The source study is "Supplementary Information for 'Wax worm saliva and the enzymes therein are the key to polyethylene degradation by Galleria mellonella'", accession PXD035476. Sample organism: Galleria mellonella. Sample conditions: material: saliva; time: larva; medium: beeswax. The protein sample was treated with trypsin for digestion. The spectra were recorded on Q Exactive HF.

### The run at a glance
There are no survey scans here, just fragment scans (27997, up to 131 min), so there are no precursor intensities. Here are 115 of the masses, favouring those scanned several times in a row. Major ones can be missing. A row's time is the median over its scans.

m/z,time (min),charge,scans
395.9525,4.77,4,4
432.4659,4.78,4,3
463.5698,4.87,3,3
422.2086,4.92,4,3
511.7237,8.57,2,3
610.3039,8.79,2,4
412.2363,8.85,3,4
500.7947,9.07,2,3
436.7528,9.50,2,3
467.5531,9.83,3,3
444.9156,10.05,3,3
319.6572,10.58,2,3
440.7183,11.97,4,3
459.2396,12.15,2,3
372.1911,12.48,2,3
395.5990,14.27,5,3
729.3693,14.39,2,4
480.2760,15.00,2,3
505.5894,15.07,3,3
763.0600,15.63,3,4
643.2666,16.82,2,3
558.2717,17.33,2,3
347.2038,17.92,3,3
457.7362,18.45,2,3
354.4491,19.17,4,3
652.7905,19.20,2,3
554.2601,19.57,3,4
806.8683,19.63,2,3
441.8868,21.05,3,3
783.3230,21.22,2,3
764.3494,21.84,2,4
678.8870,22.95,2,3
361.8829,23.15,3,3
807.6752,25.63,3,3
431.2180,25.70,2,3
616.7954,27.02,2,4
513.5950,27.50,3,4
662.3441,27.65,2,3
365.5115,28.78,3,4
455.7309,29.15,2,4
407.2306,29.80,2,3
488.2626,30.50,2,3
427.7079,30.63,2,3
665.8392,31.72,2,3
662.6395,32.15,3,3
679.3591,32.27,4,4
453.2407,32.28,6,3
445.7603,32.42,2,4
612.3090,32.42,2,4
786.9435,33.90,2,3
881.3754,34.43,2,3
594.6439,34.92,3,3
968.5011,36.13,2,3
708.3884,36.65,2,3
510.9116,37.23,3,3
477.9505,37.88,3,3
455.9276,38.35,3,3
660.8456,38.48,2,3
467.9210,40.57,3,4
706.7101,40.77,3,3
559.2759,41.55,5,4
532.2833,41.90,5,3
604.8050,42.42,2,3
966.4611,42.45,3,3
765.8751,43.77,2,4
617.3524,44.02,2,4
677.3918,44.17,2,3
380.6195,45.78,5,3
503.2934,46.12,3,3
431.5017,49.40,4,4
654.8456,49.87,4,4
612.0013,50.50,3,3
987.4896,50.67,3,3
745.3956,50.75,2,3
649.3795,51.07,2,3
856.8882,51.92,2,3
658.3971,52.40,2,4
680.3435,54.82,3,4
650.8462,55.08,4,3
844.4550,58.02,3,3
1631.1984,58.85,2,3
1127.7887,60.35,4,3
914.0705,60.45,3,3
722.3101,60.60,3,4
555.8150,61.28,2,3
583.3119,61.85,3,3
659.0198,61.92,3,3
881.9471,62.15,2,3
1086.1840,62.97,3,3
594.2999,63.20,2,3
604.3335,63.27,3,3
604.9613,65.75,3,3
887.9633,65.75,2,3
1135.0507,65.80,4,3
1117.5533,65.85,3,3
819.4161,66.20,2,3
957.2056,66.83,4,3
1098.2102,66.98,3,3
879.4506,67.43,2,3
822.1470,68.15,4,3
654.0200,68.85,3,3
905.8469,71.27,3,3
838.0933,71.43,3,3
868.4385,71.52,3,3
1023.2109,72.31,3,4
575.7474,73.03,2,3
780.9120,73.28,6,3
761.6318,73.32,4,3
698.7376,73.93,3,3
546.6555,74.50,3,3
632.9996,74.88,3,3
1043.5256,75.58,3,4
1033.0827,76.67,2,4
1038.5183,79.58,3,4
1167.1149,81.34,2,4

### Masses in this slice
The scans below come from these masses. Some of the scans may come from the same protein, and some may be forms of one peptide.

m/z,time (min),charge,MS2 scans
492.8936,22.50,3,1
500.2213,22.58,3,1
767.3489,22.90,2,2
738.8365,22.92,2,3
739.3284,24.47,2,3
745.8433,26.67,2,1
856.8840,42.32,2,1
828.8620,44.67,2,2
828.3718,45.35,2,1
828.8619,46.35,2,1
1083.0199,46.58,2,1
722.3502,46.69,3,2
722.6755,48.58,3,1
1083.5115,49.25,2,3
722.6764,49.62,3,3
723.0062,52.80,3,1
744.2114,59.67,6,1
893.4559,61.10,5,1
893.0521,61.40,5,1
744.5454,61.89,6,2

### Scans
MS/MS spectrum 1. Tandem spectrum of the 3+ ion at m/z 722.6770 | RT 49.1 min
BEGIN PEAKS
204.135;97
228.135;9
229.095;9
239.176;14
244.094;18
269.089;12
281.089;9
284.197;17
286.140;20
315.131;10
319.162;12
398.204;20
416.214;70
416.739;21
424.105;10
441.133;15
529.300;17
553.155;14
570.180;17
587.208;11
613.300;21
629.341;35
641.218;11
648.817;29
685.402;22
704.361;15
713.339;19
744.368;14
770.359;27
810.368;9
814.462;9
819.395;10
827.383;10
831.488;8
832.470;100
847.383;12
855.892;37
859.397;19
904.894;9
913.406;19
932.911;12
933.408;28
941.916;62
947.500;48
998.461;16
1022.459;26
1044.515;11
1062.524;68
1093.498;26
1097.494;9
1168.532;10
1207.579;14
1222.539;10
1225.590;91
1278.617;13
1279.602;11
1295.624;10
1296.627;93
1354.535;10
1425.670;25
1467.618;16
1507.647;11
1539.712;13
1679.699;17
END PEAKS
Matches:
  GLLGDGNNEAYDDFRLPN(deam)GK, 99%
From: Apolipophorin isoform X1 (LOC113521068, A0A6J1X726)
Identified fragments:
832.470: y7
204.135: y2
1296.627: y11
1225.590: y10
416.214: y4
1062.524: y9
941.916: y17²⁺
947.500: y8
855.892: y15²⁺
648.817: y11²⁺
933.408: y17-NH3²⁺
770.359: y13²⁺
1425.670: y12
685.402: y6
416.739: y7²⁺
613.300: y10²⁺
398.204: y4-H2O
286.140: int. LGD
713.339: y12²⁺
913.406: y16²⁺
244.094: int. NE
284.197: b3
529.300: y5
998.461: y18²⁺
1207.579: y10-H2O
1278.617: y11-H2O
1539.712: y13
932.911: y17-H2O²⁺
847.383: y15-NH3²⁺
319.162: y3
1279.602: y11-NH3
1044.515: y9-H2O
315.131: int. NEA
827.383: y14²⁺
904.894: y16-NH3²⁺
810.368: b15-H2O²⁺
229.095: int. NN

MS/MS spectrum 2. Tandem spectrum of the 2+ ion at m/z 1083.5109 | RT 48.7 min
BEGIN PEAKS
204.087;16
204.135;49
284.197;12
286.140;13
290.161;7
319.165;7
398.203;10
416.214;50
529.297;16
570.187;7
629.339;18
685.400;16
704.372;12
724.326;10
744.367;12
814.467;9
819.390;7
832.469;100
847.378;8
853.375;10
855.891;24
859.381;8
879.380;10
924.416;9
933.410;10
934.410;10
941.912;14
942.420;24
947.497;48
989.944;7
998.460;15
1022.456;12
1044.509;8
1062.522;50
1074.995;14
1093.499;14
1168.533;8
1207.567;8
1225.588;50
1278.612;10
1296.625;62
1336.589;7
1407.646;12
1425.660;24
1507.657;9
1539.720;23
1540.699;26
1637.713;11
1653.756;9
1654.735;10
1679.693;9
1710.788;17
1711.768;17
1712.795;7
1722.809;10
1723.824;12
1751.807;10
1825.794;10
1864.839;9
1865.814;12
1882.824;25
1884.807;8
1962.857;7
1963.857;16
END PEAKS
Same neutral mass as scan 1, in a different charge state and at about the same time. Shared peaks include scan 1's y9, y10, y11, y12, y13, y15²⁺, y17²⁺ and y18²⁺.
Matches:
  GLLGDGNNEAYDDFRLPN(deam)GK, 99%
From: Apolipophorin isoform X1 (LOC113521068, A0A6J1X726)
Identified fragments:
832.469: y7
1296.625: y11
1225.588: y10
1062.522: y9
416.214: y4
204.135: y2
947.497: y8
1882.824: y17
1425.660: y12
942.420: y17²⁺ isotope
855.891: y15²⁺
1539.720: y13
1710.788: y15
529.297: y5
685.400: y6
998.460: y18²⁺
1074.995: prec-NH3²⁺
941.912: y17²⁺
286.140: int. LGD
1865.814: y17-NH3
1407.646: y12-H2O
284.197: b3
1637.713: b15
398.203: y4-H2O
933.410: y17-NH3²⁺
724.326: b8-NH3
1278.612: y11-H2O
1825.794: y16
853.375: b9-NH3
1653.756: y14
1207.567: y10-H2O
847.378: y15-NH3²⁺
1044.509: y9-H2O
989.944: y18-NH3²⁺
319.165: y3

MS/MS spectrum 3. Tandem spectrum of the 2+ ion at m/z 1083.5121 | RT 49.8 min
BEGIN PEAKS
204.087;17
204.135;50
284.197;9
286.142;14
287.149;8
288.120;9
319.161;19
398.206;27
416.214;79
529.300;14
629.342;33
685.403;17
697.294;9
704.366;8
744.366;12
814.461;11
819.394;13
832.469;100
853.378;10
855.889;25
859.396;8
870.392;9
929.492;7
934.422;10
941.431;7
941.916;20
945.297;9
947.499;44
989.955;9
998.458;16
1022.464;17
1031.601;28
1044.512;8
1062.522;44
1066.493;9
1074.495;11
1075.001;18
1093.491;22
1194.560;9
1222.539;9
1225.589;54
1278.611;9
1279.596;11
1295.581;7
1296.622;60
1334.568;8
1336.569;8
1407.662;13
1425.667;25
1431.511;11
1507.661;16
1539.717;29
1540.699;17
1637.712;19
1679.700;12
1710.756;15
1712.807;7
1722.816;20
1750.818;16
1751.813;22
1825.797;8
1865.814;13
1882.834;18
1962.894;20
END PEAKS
Same neutral mass as scan 1, in a different charge state. Shared peaks include that scan's y9, y10, y11, y12, y13, y15²⁺, y17²⁺ and y18²⁺.
Matches:
  GLLGDGNNEAYDDFRLPN(deam)GK, 99%
From: Apolipophorin isoform X1 (LOC113521068, A0A6J1X726)
Identified fragments:
832.469: y7
416.214: y4
1296.622: y11
1225.589: y10
204.135: y2
947.499: y8
1062.522: y9
1539.717: y13
398.206: y4-H2O
855.889: y15²⁺
1425.667: y12
1751.813: b16 isotope
1962.894: b18
1722.816: a16
941.916: y17²⁺
1637.712: b15
319.161: y3
1882.834: y17
1075.001: prec-NH3²⁺
685.403: y6
998.458: y18²⁺
1750.818: b16
1710.756: y15
286.142: int. LGD
529.300: y5
1407.662: y12-H2O
1865.814: y17-NH3
1074.495: prec-H2O²⁺
1279.596: y11-NH3
853.378: b9-NH3
1278.611: y11-H2O
870.392: b9
284.197: b3
989.955: y18-NH3²⁺
1044.512: y9-H2O
1334.568: b13
1825.797: y16
929.492: y8-H2O
941.431: b10

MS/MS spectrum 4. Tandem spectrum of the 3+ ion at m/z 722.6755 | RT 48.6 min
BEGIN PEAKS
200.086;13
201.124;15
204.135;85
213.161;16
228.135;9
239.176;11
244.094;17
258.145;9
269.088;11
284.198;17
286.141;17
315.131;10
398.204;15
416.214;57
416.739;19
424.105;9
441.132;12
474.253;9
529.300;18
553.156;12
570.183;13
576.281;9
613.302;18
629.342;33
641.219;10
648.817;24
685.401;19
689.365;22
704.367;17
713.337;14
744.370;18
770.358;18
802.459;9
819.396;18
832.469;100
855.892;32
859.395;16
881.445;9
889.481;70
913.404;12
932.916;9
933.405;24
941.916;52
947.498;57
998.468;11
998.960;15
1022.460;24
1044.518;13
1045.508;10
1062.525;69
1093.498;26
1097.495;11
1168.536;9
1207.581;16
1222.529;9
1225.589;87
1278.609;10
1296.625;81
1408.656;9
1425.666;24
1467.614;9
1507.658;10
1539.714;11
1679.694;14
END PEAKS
Same neutral mass as scan 2, at another charge and at about the same time. Recurring here: that scan's y9, y10, y11, y12, y13, y15²⁺, y17²⁺ and y18²⁺.
Matches:
  GLLGDGNNEAYDDFRLPN(deam)GK, 98%
From: Apolipophorin isoform X1 (LOC113521068, A0A6J1X726)
Identified fragments:
832.469: y7
1225.589: y10
204.135: y2
1296.625: y11
1062.525: y9
416.214: y4
947.498: y8
941.916: y17²⁺
855.892: y15²⁺
933.405: y17-NH3²⁺
1425.666: y12
648.817: y11²⁺
416.739: y7²⁺
685.401: y6
529.300: y5
770.358: y13²⁺
613.302: y10²⁺
244.094: int. NE
284.198: b3
286.141: int. LGD
1207.581: y10-H2O
398.204: y4-H2O
713.337: y12²⁺
1044.518: y9-H2O
913.404: y16²⁺
1539.714: y13
998.468: y18²⁺
315.131: int. NEA
1278.609: y11-H2O
932.916: y17-H2O²⁺
474.253: y8²⁺

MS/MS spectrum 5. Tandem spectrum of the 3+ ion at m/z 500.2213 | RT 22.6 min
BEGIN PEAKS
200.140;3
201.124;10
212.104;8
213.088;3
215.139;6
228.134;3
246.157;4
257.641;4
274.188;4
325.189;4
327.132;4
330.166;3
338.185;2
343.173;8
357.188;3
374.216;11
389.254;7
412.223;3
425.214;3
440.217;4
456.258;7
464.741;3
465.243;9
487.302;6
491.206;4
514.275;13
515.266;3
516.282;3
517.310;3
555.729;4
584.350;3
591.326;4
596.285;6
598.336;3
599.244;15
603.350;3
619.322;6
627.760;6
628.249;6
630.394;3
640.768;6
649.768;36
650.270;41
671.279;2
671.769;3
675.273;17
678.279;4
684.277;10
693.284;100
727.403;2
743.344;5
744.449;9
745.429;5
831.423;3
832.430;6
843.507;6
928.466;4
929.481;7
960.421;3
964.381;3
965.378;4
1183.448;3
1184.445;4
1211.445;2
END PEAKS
Matches:
  ISTSESEFGNSYR and a sodium ion in place of a proton (+21.982 Da), position not fixed by the fragments, 90%
From: Apolipophorin isoform X1 (LOC113521068, A0A6J1X726)
Identified fragments:
693.284: y12²⁺
650.270: y11²⁺ isotope
649.768: y11²⁺
599.244: y10²⁺
201.124: b2
684.277: y12-H2O²⁺
596.285: y5
640.768: y11-H2O²⁺
743.344: y6
491.206: y8²⁺
965.378: y8-NH3 isotope
555.729: y9²⁺
964.381: y8-NH3
425.214: y3
338.185: y2

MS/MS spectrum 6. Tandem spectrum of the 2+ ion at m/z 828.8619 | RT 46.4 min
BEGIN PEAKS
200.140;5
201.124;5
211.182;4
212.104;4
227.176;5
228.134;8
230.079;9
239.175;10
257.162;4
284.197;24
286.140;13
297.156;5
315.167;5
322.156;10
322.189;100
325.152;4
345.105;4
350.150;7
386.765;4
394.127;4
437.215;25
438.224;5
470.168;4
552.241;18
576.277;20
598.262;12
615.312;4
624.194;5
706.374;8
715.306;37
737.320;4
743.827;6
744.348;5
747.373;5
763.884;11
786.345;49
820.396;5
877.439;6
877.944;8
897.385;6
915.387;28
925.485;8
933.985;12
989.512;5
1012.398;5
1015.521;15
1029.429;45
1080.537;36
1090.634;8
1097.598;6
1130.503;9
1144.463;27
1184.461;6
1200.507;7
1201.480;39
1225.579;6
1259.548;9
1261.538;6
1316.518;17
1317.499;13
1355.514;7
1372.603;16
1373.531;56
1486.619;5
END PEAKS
Compared with scan 2, the neutral mass is about 509.30 Da lighter. The peaks in common include that scan's b3. Moved by the same mass: scan 2's y14 to 1144.463 (y9 here), y15 to 1201.480 (y10 here), y16 to 1316.518 (y11 here), y17 to 1373.531 (y12 here).
Matches:
  GLLGDGN(deam)NEAYDDFR, 98%
From: Apolipophorin isoform X1 (LOC113521068, A0A6J1X726)
Identified fragments:
322.189: y2
1373.531: y12
786.345: y6
1029.429: y8
1201.480: y10
715.306: y5
915.387: y7
1144.463: y9
437.215: y3
284.197: b3
552.241: y4
1316.518: y11
286.140: int. LGD
230.079: int. N(deam)N
1355.514: y12-H2O
897.385: y7-H2O
1184.461: y10-NH3
1012.398: y8-NH3
1486.619: y13
227.176: int. LL
345.105: int. GDGN(deam)
394.127: int. YDD

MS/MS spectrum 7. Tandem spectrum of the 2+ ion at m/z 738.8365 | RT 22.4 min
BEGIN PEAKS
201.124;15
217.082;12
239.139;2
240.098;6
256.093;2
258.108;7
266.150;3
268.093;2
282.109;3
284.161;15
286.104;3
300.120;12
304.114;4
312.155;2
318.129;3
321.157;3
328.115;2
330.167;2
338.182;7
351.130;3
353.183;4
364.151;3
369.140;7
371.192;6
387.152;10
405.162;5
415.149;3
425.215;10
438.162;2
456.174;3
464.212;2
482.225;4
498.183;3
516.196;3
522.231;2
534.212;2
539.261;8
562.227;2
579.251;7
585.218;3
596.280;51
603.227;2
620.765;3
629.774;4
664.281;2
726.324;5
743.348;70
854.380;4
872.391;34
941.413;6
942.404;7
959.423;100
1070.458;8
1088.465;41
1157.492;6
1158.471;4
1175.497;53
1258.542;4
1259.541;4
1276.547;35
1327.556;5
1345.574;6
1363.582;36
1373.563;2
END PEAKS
Compared with scan 5, this peptide measures about 21.98 Da lighter. The peaks in common include scan 5's b2, y2, y3, y5 and y6.
Matches:
  ISTSESEFGNSYR, 99%
From: Apolipophorin isoform X1 (LOC113521068, A0A6J1X726)
Identified fragments:
959.423: y8
743.348: y6
1175.497: y10
596.280: y5
1088.465: y9
1363.582: y12
1276.547: y11
872.391: y7
201.124: b2
284.161: b3-H2O
300.120: int. TSE-H2O
217.082: int. SE
425.215: y3
1070.458: y9-H2O
539.261: y4
942.404: y8-NH3
579.251: y5-NH3
338.182: y2
1157.492: y10-H2O
371.192: b4-H2O
941.413: y8-H2O
1345.574: y12-H2O
405.162: int. STSE
726.324: y6-NH3
854.380: y7-H2O
629.774: y11-H2O²⁺
1259.541: y11-H2O isotope
304.114: int. SES
1158.471: y10-NH3
1258.542: y11-H2O
286.104: int. SES-H2O
318.129: int. TSE
364.151: int. SEF
321.157: y2-NH3
522.231: y4-NH3

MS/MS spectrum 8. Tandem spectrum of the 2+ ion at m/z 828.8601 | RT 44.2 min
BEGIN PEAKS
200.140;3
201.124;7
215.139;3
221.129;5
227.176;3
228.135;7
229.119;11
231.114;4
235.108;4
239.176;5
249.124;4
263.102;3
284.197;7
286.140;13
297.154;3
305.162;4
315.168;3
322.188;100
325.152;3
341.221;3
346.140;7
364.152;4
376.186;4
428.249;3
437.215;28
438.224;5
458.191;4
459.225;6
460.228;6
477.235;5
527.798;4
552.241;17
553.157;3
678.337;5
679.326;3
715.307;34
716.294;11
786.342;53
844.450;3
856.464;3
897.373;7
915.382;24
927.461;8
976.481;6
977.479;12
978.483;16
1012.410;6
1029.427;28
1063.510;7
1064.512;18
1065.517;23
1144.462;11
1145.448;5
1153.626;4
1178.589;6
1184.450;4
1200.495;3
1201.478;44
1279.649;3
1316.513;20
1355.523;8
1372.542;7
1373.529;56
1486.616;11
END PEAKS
Same precursor as scan 6, but 2 min earlier. Recurring here: scan 6's y6, y7, y8, y9, y10, y11, y12 and y13.
Matches:
  GLLGDGN(deam)NEAYDDFR, 98%
From: Apolipophorin isoform X1 (LOC113521068, A0A6J1X726)
Identified fragments:
322.188: y2
1373.529: y12
786.342: y6
1201.478: y10
715.307: y5
1029.427: y8
437.215: y3
915.382: y7
1316.513: y11
552.241: y4
286.140: int. LGD
1144.462: y9
1486.616: y13
1355.523: y12-H2O
346.140: int. EAY-H2O
284.197: b3
897.373: y7-H2O
1012.410: y8-NH3
458.191: y7²⁺
364.152: int. EAY
305.162: y2-NH3
1184.450: y10-NH3
235.108: int. AY
227.176: int. LL
263.102: int. DF
341.221: b4

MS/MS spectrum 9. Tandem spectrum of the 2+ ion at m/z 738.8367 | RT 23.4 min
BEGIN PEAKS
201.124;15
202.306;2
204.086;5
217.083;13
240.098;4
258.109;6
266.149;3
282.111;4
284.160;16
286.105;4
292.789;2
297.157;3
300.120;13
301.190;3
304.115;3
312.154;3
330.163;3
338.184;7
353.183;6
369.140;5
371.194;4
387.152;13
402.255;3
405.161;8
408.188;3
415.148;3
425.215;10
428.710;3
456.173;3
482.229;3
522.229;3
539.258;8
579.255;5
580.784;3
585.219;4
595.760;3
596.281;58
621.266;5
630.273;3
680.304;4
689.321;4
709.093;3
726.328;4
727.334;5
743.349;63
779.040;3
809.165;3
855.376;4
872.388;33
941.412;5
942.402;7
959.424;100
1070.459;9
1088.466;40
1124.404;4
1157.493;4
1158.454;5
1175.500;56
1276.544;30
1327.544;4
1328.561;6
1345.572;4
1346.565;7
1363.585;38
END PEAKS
The same precursor as scan 7. Recurring here: that scan's y5, y6, y7, y8, y9, y10, y11 and y12.
Matches:
  ISTSESEFGNSYR, 99%
From: Apolipophorin isoform X1 (LOC113521068, A0A6J1X726)
Identified fragments:
959.424: y8
743.349: y6
596.281: y5
1175.500: y10
1088.466: y9
1363.585: y12
872.388: y7
1276.544: y11
284.160: b3-H2O
201.124: b2
217.083: int. SE
425.215: y3
1070.459: y9-H2O
539.258: y4
405.161: int. STSE
338.184: y2
942.402: y8-NH3
579.255: y5-NH3
941.412: y8-H2O
726.328: y6-NH3
1157.493: y10-H2O
286.105: int. SES-H2O
1345.572: y12-H2O
371.194: b4-H2O
522.229: y4-NH3
304.115: int. SES
408.188: y3-NH3

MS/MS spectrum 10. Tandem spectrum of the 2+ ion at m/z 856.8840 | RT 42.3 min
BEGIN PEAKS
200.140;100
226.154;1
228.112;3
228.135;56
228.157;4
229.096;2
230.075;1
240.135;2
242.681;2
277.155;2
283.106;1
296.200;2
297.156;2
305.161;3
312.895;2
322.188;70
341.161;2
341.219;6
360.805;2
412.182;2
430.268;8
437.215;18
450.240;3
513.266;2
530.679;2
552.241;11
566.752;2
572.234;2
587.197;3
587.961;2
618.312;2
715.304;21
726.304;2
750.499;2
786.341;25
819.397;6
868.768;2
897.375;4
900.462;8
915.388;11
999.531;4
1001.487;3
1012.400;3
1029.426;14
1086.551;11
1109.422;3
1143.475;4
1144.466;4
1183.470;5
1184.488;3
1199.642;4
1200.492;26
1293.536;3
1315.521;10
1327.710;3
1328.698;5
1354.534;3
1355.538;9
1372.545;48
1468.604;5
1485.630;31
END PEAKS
Relative to scan 6, this peptide measures about 56.04 Da heavier. Recurring here: that scan's y2, y3, y4, y5, y6, y7 and y8. Shifted by that mass: scan 6's y9 to 1200.492 (y10 here), y11 to 1372.545 (y12 here).
Matches:
  (cam)-GLLGDGNNEAYDDFR, 70%
From: Apolipophorin isoform X1 (LOC113521068, A0A6J1X726), if the peptide is right
Identified fragments:
200.140: a2
322.188: y2
228.135: b2
1372.545: y12
1485.630: y13
1200.492: y10
786.341: y6
715.304: y5
437.215: y3
1029.426: y8
915.388: y7
552.241: y4
1315.521: y11
341.219: b3
1183.470: y10-NH3
1468.604: y13-NH3
897.375: y7-H2O
1143.475: y9
1354.534: y12-H2O
305.161: y2-NH3
1012.400: y8-NH3
513.266: b5
572.234: y9²⁺
230.075: int. GDG

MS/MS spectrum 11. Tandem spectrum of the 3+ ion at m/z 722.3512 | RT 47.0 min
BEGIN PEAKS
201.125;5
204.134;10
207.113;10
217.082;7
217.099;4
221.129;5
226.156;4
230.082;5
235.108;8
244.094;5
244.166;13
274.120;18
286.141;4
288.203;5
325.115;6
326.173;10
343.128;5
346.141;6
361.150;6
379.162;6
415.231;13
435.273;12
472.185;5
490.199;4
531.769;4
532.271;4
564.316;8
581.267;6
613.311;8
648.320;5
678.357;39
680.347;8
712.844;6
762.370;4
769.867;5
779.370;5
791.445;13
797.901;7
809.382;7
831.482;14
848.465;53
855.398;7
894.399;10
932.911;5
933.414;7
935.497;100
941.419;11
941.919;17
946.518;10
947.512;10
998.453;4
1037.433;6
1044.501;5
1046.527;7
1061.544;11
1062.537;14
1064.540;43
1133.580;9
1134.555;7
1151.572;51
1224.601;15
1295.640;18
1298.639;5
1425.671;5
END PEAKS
Relative to scan 4, the neutral mass is about 0.97 Da lighter. Recurring here: scan 4's y2. Moved by the same mass: that scan's y4 to 415.231, y7 to 831.482, y8 to 946.518, y9 to 1061.544, y10 to 1224.601.
Matches:
  GLLGDGNNEAYDDFRLPNGK, 99%
From: Apolipophorin isoform X1 (LOC113521068, A0A6J1X726)
Identified fragments:
1295.640: y11
1224.601: y10
831.482: y7
415.231: y4
1061.544: y9
946.518: y8
204.134: y2
855.398: y15²⁺
933.414: y17-NH3²⁺ isotope
712.844: y12²⁺
648.320: y11²⁺
769.867: y13²⁺
1044.501: y9-NH3
932.911: y17-NH3²⁺
Likely co-fragmented peptide: GSFSESGINEFLR (2+), giving y2 288.203, b4 379.162, y3 435.273, y4 564.316, y5 678.357, y6 791.445, y7 848.465, y8 935.497, y9 1064.540, y10 1151.572, y11 1298.639

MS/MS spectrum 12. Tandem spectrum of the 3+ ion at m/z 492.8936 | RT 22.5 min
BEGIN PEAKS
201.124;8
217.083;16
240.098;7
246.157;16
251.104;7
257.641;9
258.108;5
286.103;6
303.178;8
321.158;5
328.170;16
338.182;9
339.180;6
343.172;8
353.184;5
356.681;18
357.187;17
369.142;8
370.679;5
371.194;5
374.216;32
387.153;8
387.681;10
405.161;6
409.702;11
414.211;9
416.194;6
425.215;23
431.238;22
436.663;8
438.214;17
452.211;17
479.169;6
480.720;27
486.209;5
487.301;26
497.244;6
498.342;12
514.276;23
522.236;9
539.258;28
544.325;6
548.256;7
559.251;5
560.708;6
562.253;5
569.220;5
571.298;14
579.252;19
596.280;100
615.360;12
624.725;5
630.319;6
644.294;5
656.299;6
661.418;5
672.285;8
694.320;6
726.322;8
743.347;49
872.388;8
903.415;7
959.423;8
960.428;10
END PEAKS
The same neutral mass as scan 9, in a different charge state. The peaks in common include that scan's b2, y2, y3, y4, y5, y6, y7 and y8.
Matches:
  ISTSESEFGNSYR, 99%
From: Apolipophorin isoform X1 (LOC113521068, A0A6J1X726)
Identified fragments:
596.280: y5
743.347: y6
539.258: y4
425.215: y3
579.252: y5-NH3
338.182: y2
522.236: y4-NH3
872.388: y7
201.124: b2
959.423: y8
726.322: y6-NH3
405.161: int. STSE
321.158: y2-NH3
371.194: b4-H2O

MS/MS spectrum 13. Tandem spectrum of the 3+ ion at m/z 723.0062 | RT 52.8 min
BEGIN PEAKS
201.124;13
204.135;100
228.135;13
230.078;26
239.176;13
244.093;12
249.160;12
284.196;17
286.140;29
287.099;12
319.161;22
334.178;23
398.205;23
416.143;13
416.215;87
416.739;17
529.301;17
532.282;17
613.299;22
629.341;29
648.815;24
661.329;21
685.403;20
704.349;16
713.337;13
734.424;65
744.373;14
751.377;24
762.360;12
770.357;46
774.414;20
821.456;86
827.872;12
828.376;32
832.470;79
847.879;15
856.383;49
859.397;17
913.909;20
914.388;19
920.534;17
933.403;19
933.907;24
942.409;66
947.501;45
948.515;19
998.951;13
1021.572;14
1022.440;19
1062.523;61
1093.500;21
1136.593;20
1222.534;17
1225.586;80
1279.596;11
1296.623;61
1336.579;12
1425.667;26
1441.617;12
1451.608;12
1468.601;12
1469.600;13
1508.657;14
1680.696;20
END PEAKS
Relative to scan 3, this peptide measures about 0.99 Da heavier. The peaks in common include that scan's y5, y6, y7, y8, y9, y10, y11 and y12. Moved by the same mass, divided by the ion's charge: that scan's b10 to 942.409, y15²⁺ to 856.383, y18²⁺ to 998.951.
Matches:
  GLLGDGN(deam)NEAYDDFRLPN(deam)GK, 95%
From: Apolipophorin isoform X1 (LOC113521068, A0A6J1X726)
Identified fragments:
204.135: y2
416.215: y4
1225.586: y10
832.470: y7
942.409: b10
1062.523: y9
1296.623: y11
856.383: y15²⁺
770.357: y13²⁺
947.501: y8
286.140: int. LGD
230.078: int. N(deam)N
1425.667: y12
648.815: y11²⁺
933.907: y17-H2O²⁺ isotope
398.205: y4-H2O
613.299: y10²⁺
319.161: y3
685.403: y6
933.403: y17-H2O²⁺
284.196: b3
416.739: y7²⁺
529.301: y5
847.879: y15-NH3²⁺
713.337: y12²⁺
416.143: int. GN(deam)NE
998.951: y18²⁺
827.872: y14²⁺
287.099: int. GN(deam)N
244.093: int. NE
1279.596: y11-NH3

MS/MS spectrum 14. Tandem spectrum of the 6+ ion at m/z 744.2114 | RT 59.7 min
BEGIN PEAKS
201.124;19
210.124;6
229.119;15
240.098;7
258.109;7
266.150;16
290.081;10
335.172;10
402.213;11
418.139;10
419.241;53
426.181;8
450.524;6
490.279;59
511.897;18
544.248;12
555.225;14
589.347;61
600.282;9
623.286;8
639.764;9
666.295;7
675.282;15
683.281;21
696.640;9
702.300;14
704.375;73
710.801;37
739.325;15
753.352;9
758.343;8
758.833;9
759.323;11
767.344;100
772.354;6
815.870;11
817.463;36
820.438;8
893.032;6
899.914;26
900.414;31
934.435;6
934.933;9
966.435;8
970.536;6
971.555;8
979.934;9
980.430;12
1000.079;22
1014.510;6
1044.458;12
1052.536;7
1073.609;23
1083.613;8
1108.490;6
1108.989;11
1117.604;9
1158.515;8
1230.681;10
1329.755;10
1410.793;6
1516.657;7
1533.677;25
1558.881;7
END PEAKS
Matches:
  C(cam)PEHSHHQQHAALPPAC(cam)EQVFGGTSTLRPLSLVLDVAPFR, 90%
From: Apolipophorin isoform X1 (LOC113521068, A0A6J1X726)
Identified fragments:
767.344: b13²⁺
704.375: y6
589.347: y5
490.279: y4
419.241: y3
710.801: b12²⁺
817.463: y7
900.414: b16²⁺ isotope
899.914: b16²⁺
1533.677: b13
1073.609: y20²⁺
1000.079: y19²⁺
683.281: int. PPAC(cam)EQ
201.124: int. LS
511.897: b13³⁺
266.150: int. PPA
739.325: b19³⁺
229.119: int. LD
675.282: b11²⁺
555.225: int. PPAC(cam)E
1044.458: b18²⁺
980.430: b17²⁺ isotope
544.248: b14³⁺
402.213: y3-NH3
1108.989: b19²⁺ isotope
815.870: b14²⁺
418.139: int. C(cam)EQ
290.081: int. C(cam)E
696.640: b18³⁺
758.833: b13-NH3²⁺
639.764: b10²⁺
979.934: b17²⁺
600.282: b16³⁺
971.555: y18²⁺
426.181: int. PPAC(cam)
758.343: b13-H2O²⁺
1516.657: b13-NH3
240.098: int. EQ-H2O
258.109: int. EQ
772.354: b20³⁺
210.124: y3²⁺
1108.490: b19²⁺
450.524: b11³⁺

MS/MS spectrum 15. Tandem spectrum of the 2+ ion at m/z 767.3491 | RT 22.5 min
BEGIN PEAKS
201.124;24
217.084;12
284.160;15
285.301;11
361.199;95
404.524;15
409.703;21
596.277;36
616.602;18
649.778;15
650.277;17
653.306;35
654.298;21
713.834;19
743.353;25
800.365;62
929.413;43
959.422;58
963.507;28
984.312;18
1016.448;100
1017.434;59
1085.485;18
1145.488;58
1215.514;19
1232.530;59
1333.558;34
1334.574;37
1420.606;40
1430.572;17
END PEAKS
Against scan 12, the neutral mass is about 57.02 Da heavier. Shared peaks include that scan's b2, y5 and y6. Moved by the same mass: scan 12's y7 to 929.413, y8 to 1016.448.
Matches:
  ISTSESE(cam)FGNSYR, 60%
From: Apolipophorin isoform X1 (LOC113521068, A0A6J1X726), if the peptide is right
Identified fragments:
1016.448: y8
1232.530: y10
1145.488: y9
929.413: y7
1420.606: y12
596.277: y5
1333.558: y11
743.353: y6
201.124: b2
1215.514: y10-NH3
284.160: b3-H2O
217.084: int. SE

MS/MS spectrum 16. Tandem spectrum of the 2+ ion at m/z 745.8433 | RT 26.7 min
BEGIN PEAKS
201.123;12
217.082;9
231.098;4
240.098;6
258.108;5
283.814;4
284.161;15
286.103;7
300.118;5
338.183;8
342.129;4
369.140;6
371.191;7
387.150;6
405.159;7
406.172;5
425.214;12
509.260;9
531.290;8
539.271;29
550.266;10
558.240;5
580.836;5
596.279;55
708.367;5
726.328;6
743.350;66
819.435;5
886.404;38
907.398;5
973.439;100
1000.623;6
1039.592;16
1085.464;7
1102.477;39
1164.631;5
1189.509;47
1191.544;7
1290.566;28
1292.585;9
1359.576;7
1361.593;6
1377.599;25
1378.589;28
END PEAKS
Against scan 12, the neutral mass is about 14.01 Da heavier. The peaks in common include that scan's b2, y2, y3, y5 and y6. Moved by the same mass: that scan's y7 to 886.404, y8 to 973.439.
Matches:
  ISTSESE(me)FGNSYR, 90%
From: Apolipophorin isoform X1 (LOC113521068, A0A6J1X726)
Identified fragments:
973.439: y8
743.350: y6
596.279: y5
1189.509: y10
1102.477: y9
886.404: y7
1290.566: y11
1377.599: y12
284.161: b3-H2O
425.214: y3
201.123: b2
217.082: int. SE
338.183: y2
1359.576: y12-H2O
1085.464: y9-NH3
405.159: int. STSE
371.191: b4-H2O
726.328: y6-NH3
406.172: int. FGNS
231.098: int. SE(me)

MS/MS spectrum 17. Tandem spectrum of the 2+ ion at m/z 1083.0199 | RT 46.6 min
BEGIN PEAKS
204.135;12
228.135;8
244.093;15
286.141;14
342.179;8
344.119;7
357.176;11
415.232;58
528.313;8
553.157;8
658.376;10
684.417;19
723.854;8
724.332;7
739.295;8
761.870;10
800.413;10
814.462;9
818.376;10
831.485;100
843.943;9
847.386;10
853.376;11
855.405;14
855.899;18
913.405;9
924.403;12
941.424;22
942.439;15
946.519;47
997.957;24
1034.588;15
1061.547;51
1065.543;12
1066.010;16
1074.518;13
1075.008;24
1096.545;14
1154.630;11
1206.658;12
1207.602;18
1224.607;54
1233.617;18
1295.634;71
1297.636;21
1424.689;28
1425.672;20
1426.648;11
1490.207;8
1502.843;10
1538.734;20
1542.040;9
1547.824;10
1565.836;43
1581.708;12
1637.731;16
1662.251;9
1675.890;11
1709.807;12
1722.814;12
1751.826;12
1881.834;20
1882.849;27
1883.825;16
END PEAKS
Same neutral mass as scan 11, at another charge and at about the same time. Recurring here: that scan's y2, y4, y7, y8, y9, y10, y11 and y15²⁺.
Matches:
  GLLGDGNNEAYDDFRLPNGK, 99%
From: Apolipophorin isoform X1 (LOC113521068, A0A6J1X726)
Identified fragments:
831.485: y7
1295.634: y11
415.232: y4
1224.607: y10
1061.547: y9
946.519: y8
1424.689: y12
1882.849: y17 isotope
997.957: y18²⁺
941.424: b10
1881.834: y17
1538.734: y13
684.417: y6
855.899: y15²⁺ isotope
1637.731: b15
244.093: int. NE
286.141: int. LGD
855.405: y15²⁺
1074.518: prec-NH3²⁺
204.135: y2
1709.807: y15
924.403: b10-NH3
853.376: b9-NH3
818.376: y14-NH3²⁺
814.462: y7-NH3
528.313: y5
724.332: b8-NH3
344.119: int. GDGN

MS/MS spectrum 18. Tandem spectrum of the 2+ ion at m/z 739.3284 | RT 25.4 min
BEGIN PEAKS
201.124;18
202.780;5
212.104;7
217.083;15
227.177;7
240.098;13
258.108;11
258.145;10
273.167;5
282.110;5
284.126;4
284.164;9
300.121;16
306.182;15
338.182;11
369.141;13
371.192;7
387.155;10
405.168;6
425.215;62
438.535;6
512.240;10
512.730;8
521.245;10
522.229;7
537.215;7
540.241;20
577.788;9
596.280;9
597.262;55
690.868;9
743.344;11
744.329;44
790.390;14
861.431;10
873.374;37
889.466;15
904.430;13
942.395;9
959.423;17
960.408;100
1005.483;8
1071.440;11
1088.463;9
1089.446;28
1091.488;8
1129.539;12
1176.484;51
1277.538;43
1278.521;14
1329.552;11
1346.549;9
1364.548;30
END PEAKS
Against scan 12, this peptide measures about 0.98 Da heavier. Recurring here: scan 12's b2, y2 and y3. Shifted by that mass: scan 12's y4 to 540.241, y5 to 597.262, y6 to 744.329, y7 to 873.374, y8 to 960.408.
Matches:
  ISTSESEFGN(deam)SYR, 99%
From: Apolipophorin isoform X1 (LOC113521068, A0A6J1X726)
Identified fragments:
960.408: y8
425.215: y3
597.262: y5
1176.484: y10
744.329: y6
1277.538: y11
873.374: y7
1364.548: y12
1089.446: y9
540.241: y4
201.124: b2
217.083: int. SE
1071.440: y9-H2O
338.182: y2
1346.549: y12-H2O
942.395: y8-H2O
284.164: b3-H2O
371.192: b4-H2O
522.229: y4-H2O

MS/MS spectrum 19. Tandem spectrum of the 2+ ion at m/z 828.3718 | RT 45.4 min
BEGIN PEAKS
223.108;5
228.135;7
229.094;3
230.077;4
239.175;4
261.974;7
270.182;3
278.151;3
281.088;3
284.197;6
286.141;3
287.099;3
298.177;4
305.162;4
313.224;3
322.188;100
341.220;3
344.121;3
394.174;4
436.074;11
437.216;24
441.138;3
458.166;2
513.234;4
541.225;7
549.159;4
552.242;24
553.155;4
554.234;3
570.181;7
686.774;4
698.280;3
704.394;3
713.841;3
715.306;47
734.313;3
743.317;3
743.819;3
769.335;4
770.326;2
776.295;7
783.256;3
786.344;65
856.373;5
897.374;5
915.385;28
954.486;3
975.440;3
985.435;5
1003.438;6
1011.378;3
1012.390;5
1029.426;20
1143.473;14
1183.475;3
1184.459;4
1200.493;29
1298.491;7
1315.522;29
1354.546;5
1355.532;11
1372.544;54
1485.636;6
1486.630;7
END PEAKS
Compared with scan 8, the neutral mass is about 0.98 Da lighter. Recurring here: that scan's b4, y2, y3, y4, y5, y6, y7 and y8. Moved by the same mass: that scan's y9 to 1143.473, y10 to 1200.493, y11 to 1315.522, y12 to 1372.544, y13 to 1485.636.
Matches:
  GLLGDGNNEAYDDFR, 99%
From: Apolipophorin isoform X1 (LOC113521068, A0A6J1X726)
Identified fragments:
322.188: y2
786.344: y6
1372.544: y12
715.306: y5
1200.493: y10
1315.522: y11
915.385: y7
552.242: y4
437.216: y3
1029.426: y8
1143.473: y9
1298.491: y11-NH3
1486.630: y13 isotope
1485.636: y13
284.197: b3
897.374: y7-H2O
686.774: y12²⁺
305.162: y2-NH3
230.077: int. GDG
341.220: b4
1183.475: y10-NH3
286.141: int. LGD
313.224: a4
287.099: int. DGN
344.121: int. GDGN
734.313: y13-H2O²⁺
698.280: y5-NH3
743.819: y13²⁺ isotope
229.094: int. NN
743.317: y13²⁺

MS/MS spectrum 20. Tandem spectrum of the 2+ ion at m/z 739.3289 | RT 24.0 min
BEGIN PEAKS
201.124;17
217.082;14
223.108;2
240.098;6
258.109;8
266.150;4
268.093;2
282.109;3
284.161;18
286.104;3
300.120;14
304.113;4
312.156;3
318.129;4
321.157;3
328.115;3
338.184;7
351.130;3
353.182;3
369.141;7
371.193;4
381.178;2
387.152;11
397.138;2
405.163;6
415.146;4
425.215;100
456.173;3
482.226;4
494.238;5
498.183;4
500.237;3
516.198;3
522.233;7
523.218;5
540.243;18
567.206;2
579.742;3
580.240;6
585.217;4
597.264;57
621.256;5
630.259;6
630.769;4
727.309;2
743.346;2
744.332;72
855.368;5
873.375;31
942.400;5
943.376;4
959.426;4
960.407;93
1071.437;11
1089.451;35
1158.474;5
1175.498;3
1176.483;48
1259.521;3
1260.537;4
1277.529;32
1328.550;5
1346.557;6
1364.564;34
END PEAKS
Same precursor as scan 18. Recurring here: that scan's y5, y6, y7, y8, y9, y10, y11 and y12.
Matches:
  ISTSESEFGN(deam)SYR, 99%
From: Apolipophorin isoform X1 (LOC113521068, A0A6J1X726)
Identified fragments:
425.215: y3
960.407: y8
744.332: y6
597.264: y5
1176.483: y10
1089.451: y9
1364.564: y12
1277.529: y11
873.375: y7
540.243: y4
284.161: b3-H2O
201.124: b2
300.120: int. TSE-H2O
217.082: int. SE
1071.437: y9-H2O
338.184: y2
522.233: y4-H2O
580.240: y5-NH3
630.259: y11-H2O²⁺
1346.557: y12-H2O
405.163: int. STSE
855.368: y7-H2O
942.400: y8-H2O
1158.474: y10-H2O
523.218: y4-NH3
371.193: b4-H2O
304.113: int. SES
318.129: int. TSE
943.376: y8-NH3
321.157: y2-NH3
579.742: y10-H2O²⁺
286.104: int. SES-H2O
1259.521: y11-H2O
500.237: b5-H2O
727.309: y6-NH3

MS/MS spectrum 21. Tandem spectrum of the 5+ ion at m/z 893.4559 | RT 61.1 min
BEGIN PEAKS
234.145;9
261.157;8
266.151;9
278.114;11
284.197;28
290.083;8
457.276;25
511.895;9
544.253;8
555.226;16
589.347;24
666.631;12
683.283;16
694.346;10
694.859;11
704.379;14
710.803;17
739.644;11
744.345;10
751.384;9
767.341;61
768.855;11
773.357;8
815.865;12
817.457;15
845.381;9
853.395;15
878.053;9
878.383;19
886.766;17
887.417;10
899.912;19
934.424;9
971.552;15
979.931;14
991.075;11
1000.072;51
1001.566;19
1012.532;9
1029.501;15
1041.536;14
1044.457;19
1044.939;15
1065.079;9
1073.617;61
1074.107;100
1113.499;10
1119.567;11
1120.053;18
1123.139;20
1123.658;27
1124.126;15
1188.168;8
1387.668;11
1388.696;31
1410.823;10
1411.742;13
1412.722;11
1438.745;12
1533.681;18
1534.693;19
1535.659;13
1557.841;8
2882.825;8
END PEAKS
Matches:
  C(cam)PEHSHHQQHAALPPAC(cam)EQVFGGTSTLRPLSLVLDVAPFR at M+3, 90%
From: Apolipophorin isoform X1 (LOC113521068, A0A6J1X726)
Identified fragments:
1073.617: y20²⁺
767.341: b13²⁺
1000.072: y19²⁺
589.347: y5
1123.139: y21²⁺
899.912: b16²⁺
1534.693: b13 isotope
1044.457: b18²⁺
1533.681: b13
710.803: b12²⁺
683.283: int. PPAC(cam)EQ
555.226: int. PPAC(cam)E
971.552: y18²⁺
817.457: y7
979.931: b17²⁺
704.379: y6
815.865: b14²⁺
991.075: y19-H2O²⁺
1065.079: y20-NH3²⁺
266.151: int. PPA
511.895: b13³⁺
544.253: b14³⁺

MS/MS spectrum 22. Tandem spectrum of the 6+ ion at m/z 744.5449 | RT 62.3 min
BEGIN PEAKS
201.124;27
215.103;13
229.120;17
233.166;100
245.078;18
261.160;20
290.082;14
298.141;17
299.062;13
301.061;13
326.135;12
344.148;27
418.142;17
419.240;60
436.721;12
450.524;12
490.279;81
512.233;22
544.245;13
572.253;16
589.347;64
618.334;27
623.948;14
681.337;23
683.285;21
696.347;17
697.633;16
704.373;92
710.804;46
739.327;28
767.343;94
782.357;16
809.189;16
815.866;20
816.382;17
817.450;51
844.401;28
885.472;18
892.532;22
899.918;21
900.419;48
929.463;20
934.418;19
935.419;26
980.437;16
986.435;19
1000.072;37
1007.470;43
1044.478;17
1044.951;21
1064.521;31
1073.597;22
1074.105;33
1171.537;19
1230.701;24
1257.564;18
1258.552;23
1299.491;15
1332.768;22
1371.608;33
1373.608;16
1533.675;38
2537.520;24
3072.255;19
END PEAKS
Matches:
  C(cam)PEHSHHQQHAALPPAC(cam)EQVFGGTSTLRPLSLVLDVAPFR at M+2, 85%
From: Apolipophorin isoform X1 (LOC113521068, A0A6J1X726)
Identified fragments:
767.343: b13²⁺
704.373: y6
490.279: y4
589.347: y5
419.240: y3
817.450: y7
900.419: b16²⁺ isotope
710.804: b12²⁺
1533.675: b13
1000.072: y19²⁺
1074.105: y20²⁺ isotope
739.327: b19³⁺
201.124: int. LS
892.532: y16²⁺
1073.597: y20²⁺
683.285: int. PPAC(cam)EQ
899.918: b16²⁺
815.866: b14²⁺
229.120: int. LD
418.142: int. C(cam)EQ
1373.608: b25-H2O²⁺
290.082: int. C(cam)E
544.245: b14³⁺
215.103: int. DV
450.524: b11³⁺

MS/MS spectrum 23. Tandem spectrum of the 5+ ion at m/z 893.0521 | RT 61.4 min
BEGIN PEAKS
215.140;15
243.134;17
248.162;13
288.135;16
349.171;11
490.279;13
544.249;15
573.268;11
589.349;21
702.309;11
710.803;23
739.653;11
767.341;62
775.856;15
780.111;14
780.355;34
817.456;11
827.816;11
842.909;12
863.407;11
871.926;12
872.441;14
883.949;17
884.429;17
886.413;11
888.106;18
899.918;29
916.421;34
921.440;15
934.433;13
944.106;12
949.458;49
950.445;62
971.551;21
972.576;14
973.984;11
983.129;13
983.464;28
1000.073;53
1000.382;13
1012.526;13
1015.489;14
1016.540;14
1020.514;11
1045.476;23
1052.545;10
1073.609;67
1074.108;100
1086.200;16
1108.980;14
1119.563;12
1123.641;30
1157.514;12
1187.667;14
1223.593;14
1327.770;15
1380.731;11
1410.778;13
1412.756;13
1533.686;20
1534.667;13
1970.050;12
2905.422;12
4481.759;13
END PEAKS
Matches:
  C(cam)PEHSHHQQHAALPPAC(cam)EQVFGGTSTLRPLSLVLDVAPFR at M+1, 65%
  C(cam)PEHSHHQQHAALPPAC(cam)EQ(deam)VFGGTSTLRPLSLVLDVAPFR, 25%
The 1 Da shift has two readings: isotope or deamidation.
From: Apolipophorin isoform X1 (LOC113521068, A0A6J1X726)
Identified fragments (top candidate):
1074.108: y20²⁺ isotope
1073.609: y20²⁺
767.341: b13²⁺
1000.073: y19²⁺
899.918: b16²⁺
710.803: b12²⁺
1045.476: b28³⁺
589.349: y5
971.551: y18²⁺
1533.686: b13
544.249: b14³⁺
490.279: y4
817.456: y7

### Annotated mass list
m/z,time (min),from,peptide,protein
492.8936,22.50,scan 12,ISTSESEFGNSYR,Apolipophorin isoform X1 (A0A6J1X726)
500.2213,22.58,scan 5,"ISTSESEFGNSYR and a sodium ion in place of a proton (+21.982 Da), position not fixed by the fragments",Apolipophorin isoform X1 (A0A6J1X726)
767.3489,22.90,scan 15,ISTSESE(cam)FGNSYR (uncertain),"Apolipophorin isoform X1 (A0A6J1X726), if the peptide is right"
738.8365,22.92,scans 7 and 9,ISTSESEFGNSYR,Apolipophorin isoform X1 (A0A6J1X726)
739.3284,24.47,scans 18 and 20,ISTSESEFGN(deam)SYR,Apolipophorin isoform X1 (A0A6J1X726)
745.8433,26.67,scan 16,ISTSESE(me)FGNSYR,Apolipophorin isoform X1 (A0A6J1X726)
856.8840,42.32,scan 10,(cam)-GLLGDGNNEAYDDFR (uncertain),"Apolipophorin isoform X1 (A0A6J1X726), if the peptide is right"
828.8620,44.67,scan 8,GLLGDGN(deam)NEAYDDFR,Apolipophorin isoform X1 (A0A6J1X726)
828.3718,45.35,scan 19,GLLGDGNNEAYDDFR,Apolipophorin isoform X1 (A0A6J1X726)
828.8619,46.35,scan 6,GLLGDGN(deam)NEAYDDFR,Apolipophorin isoform X1 (A0A6J1X726)
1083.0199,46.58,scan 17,GLLGDGNNEAYDDFRLPNGK,Apolipophorin isoform X1 (A0A6J1X726)
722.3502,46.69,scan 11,GLLGDGNNEAYDDFRLPNGK,Apolipophorin isoform X1 (A0A6J1X726)
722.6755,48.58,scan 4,GLLGDGNNEAYDDFRLPN(deam)GK,Apolipophorin isoform X1 (A0A6J1X726)
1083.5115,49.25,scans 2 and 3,GLLGDGNNEAYDDFRLPN(deam)GK,Apolipophorin isoform X1 (A0A6J1X726)
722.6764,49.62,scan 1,GLLGDGNNEAYDDFRLPN(deam)GK,Apolipophorin isoform X1 (A0A6J1X726)
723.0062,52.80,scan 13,GLLGDGN(deam)NEAYDDFRLPN(deam)GK,Apolipophorin isoform X1 (A0A6J1X726)
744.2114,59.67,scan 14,C(cam)PEHSHHQQHAALPPAC(cam)EQVFGGTSTLRPLSLVLDVAPFR,Apolipophorin isoform X1 (A0A6J1X726)
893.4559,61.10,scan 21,C(cam)PEHSHHQQHAALPPAC(cam)EQVFGGTSTLRPLSLVLDVAPFR at M+3,Apolipophorin isoform X1 (A0A6J1X726)
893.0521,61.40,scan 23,C(cam)PEHSHHQQHAALPPAC(cam)EQVFGGTSTLRPLSLVLDVAPFR at M+1 (uncertain),Apolipophorin isoform X1 (A0A6J1X726)
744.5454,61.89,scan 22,C(cam)PEHSHHQQHAALPPAC(cam)EQVFGGTSTLRPLSLVLDVAPFR at M+2,Apolipophorin isoform X1 (A0A6J1X726)

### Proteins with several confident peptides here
- Scans 1, 2, 3, 4, 5, 6, 7, 8, 9, 11, 12, 13, 14, 16, 17, 18, 19, 20, 21, 22 and 23: 4 peptides of Apolipophorin isoform X1 (LOC113521068, A0A6J1X726). These scans cover residues 2866-2898 and 2908-2947 of its 3305 residues. Scans 10 and 15 may belong here too.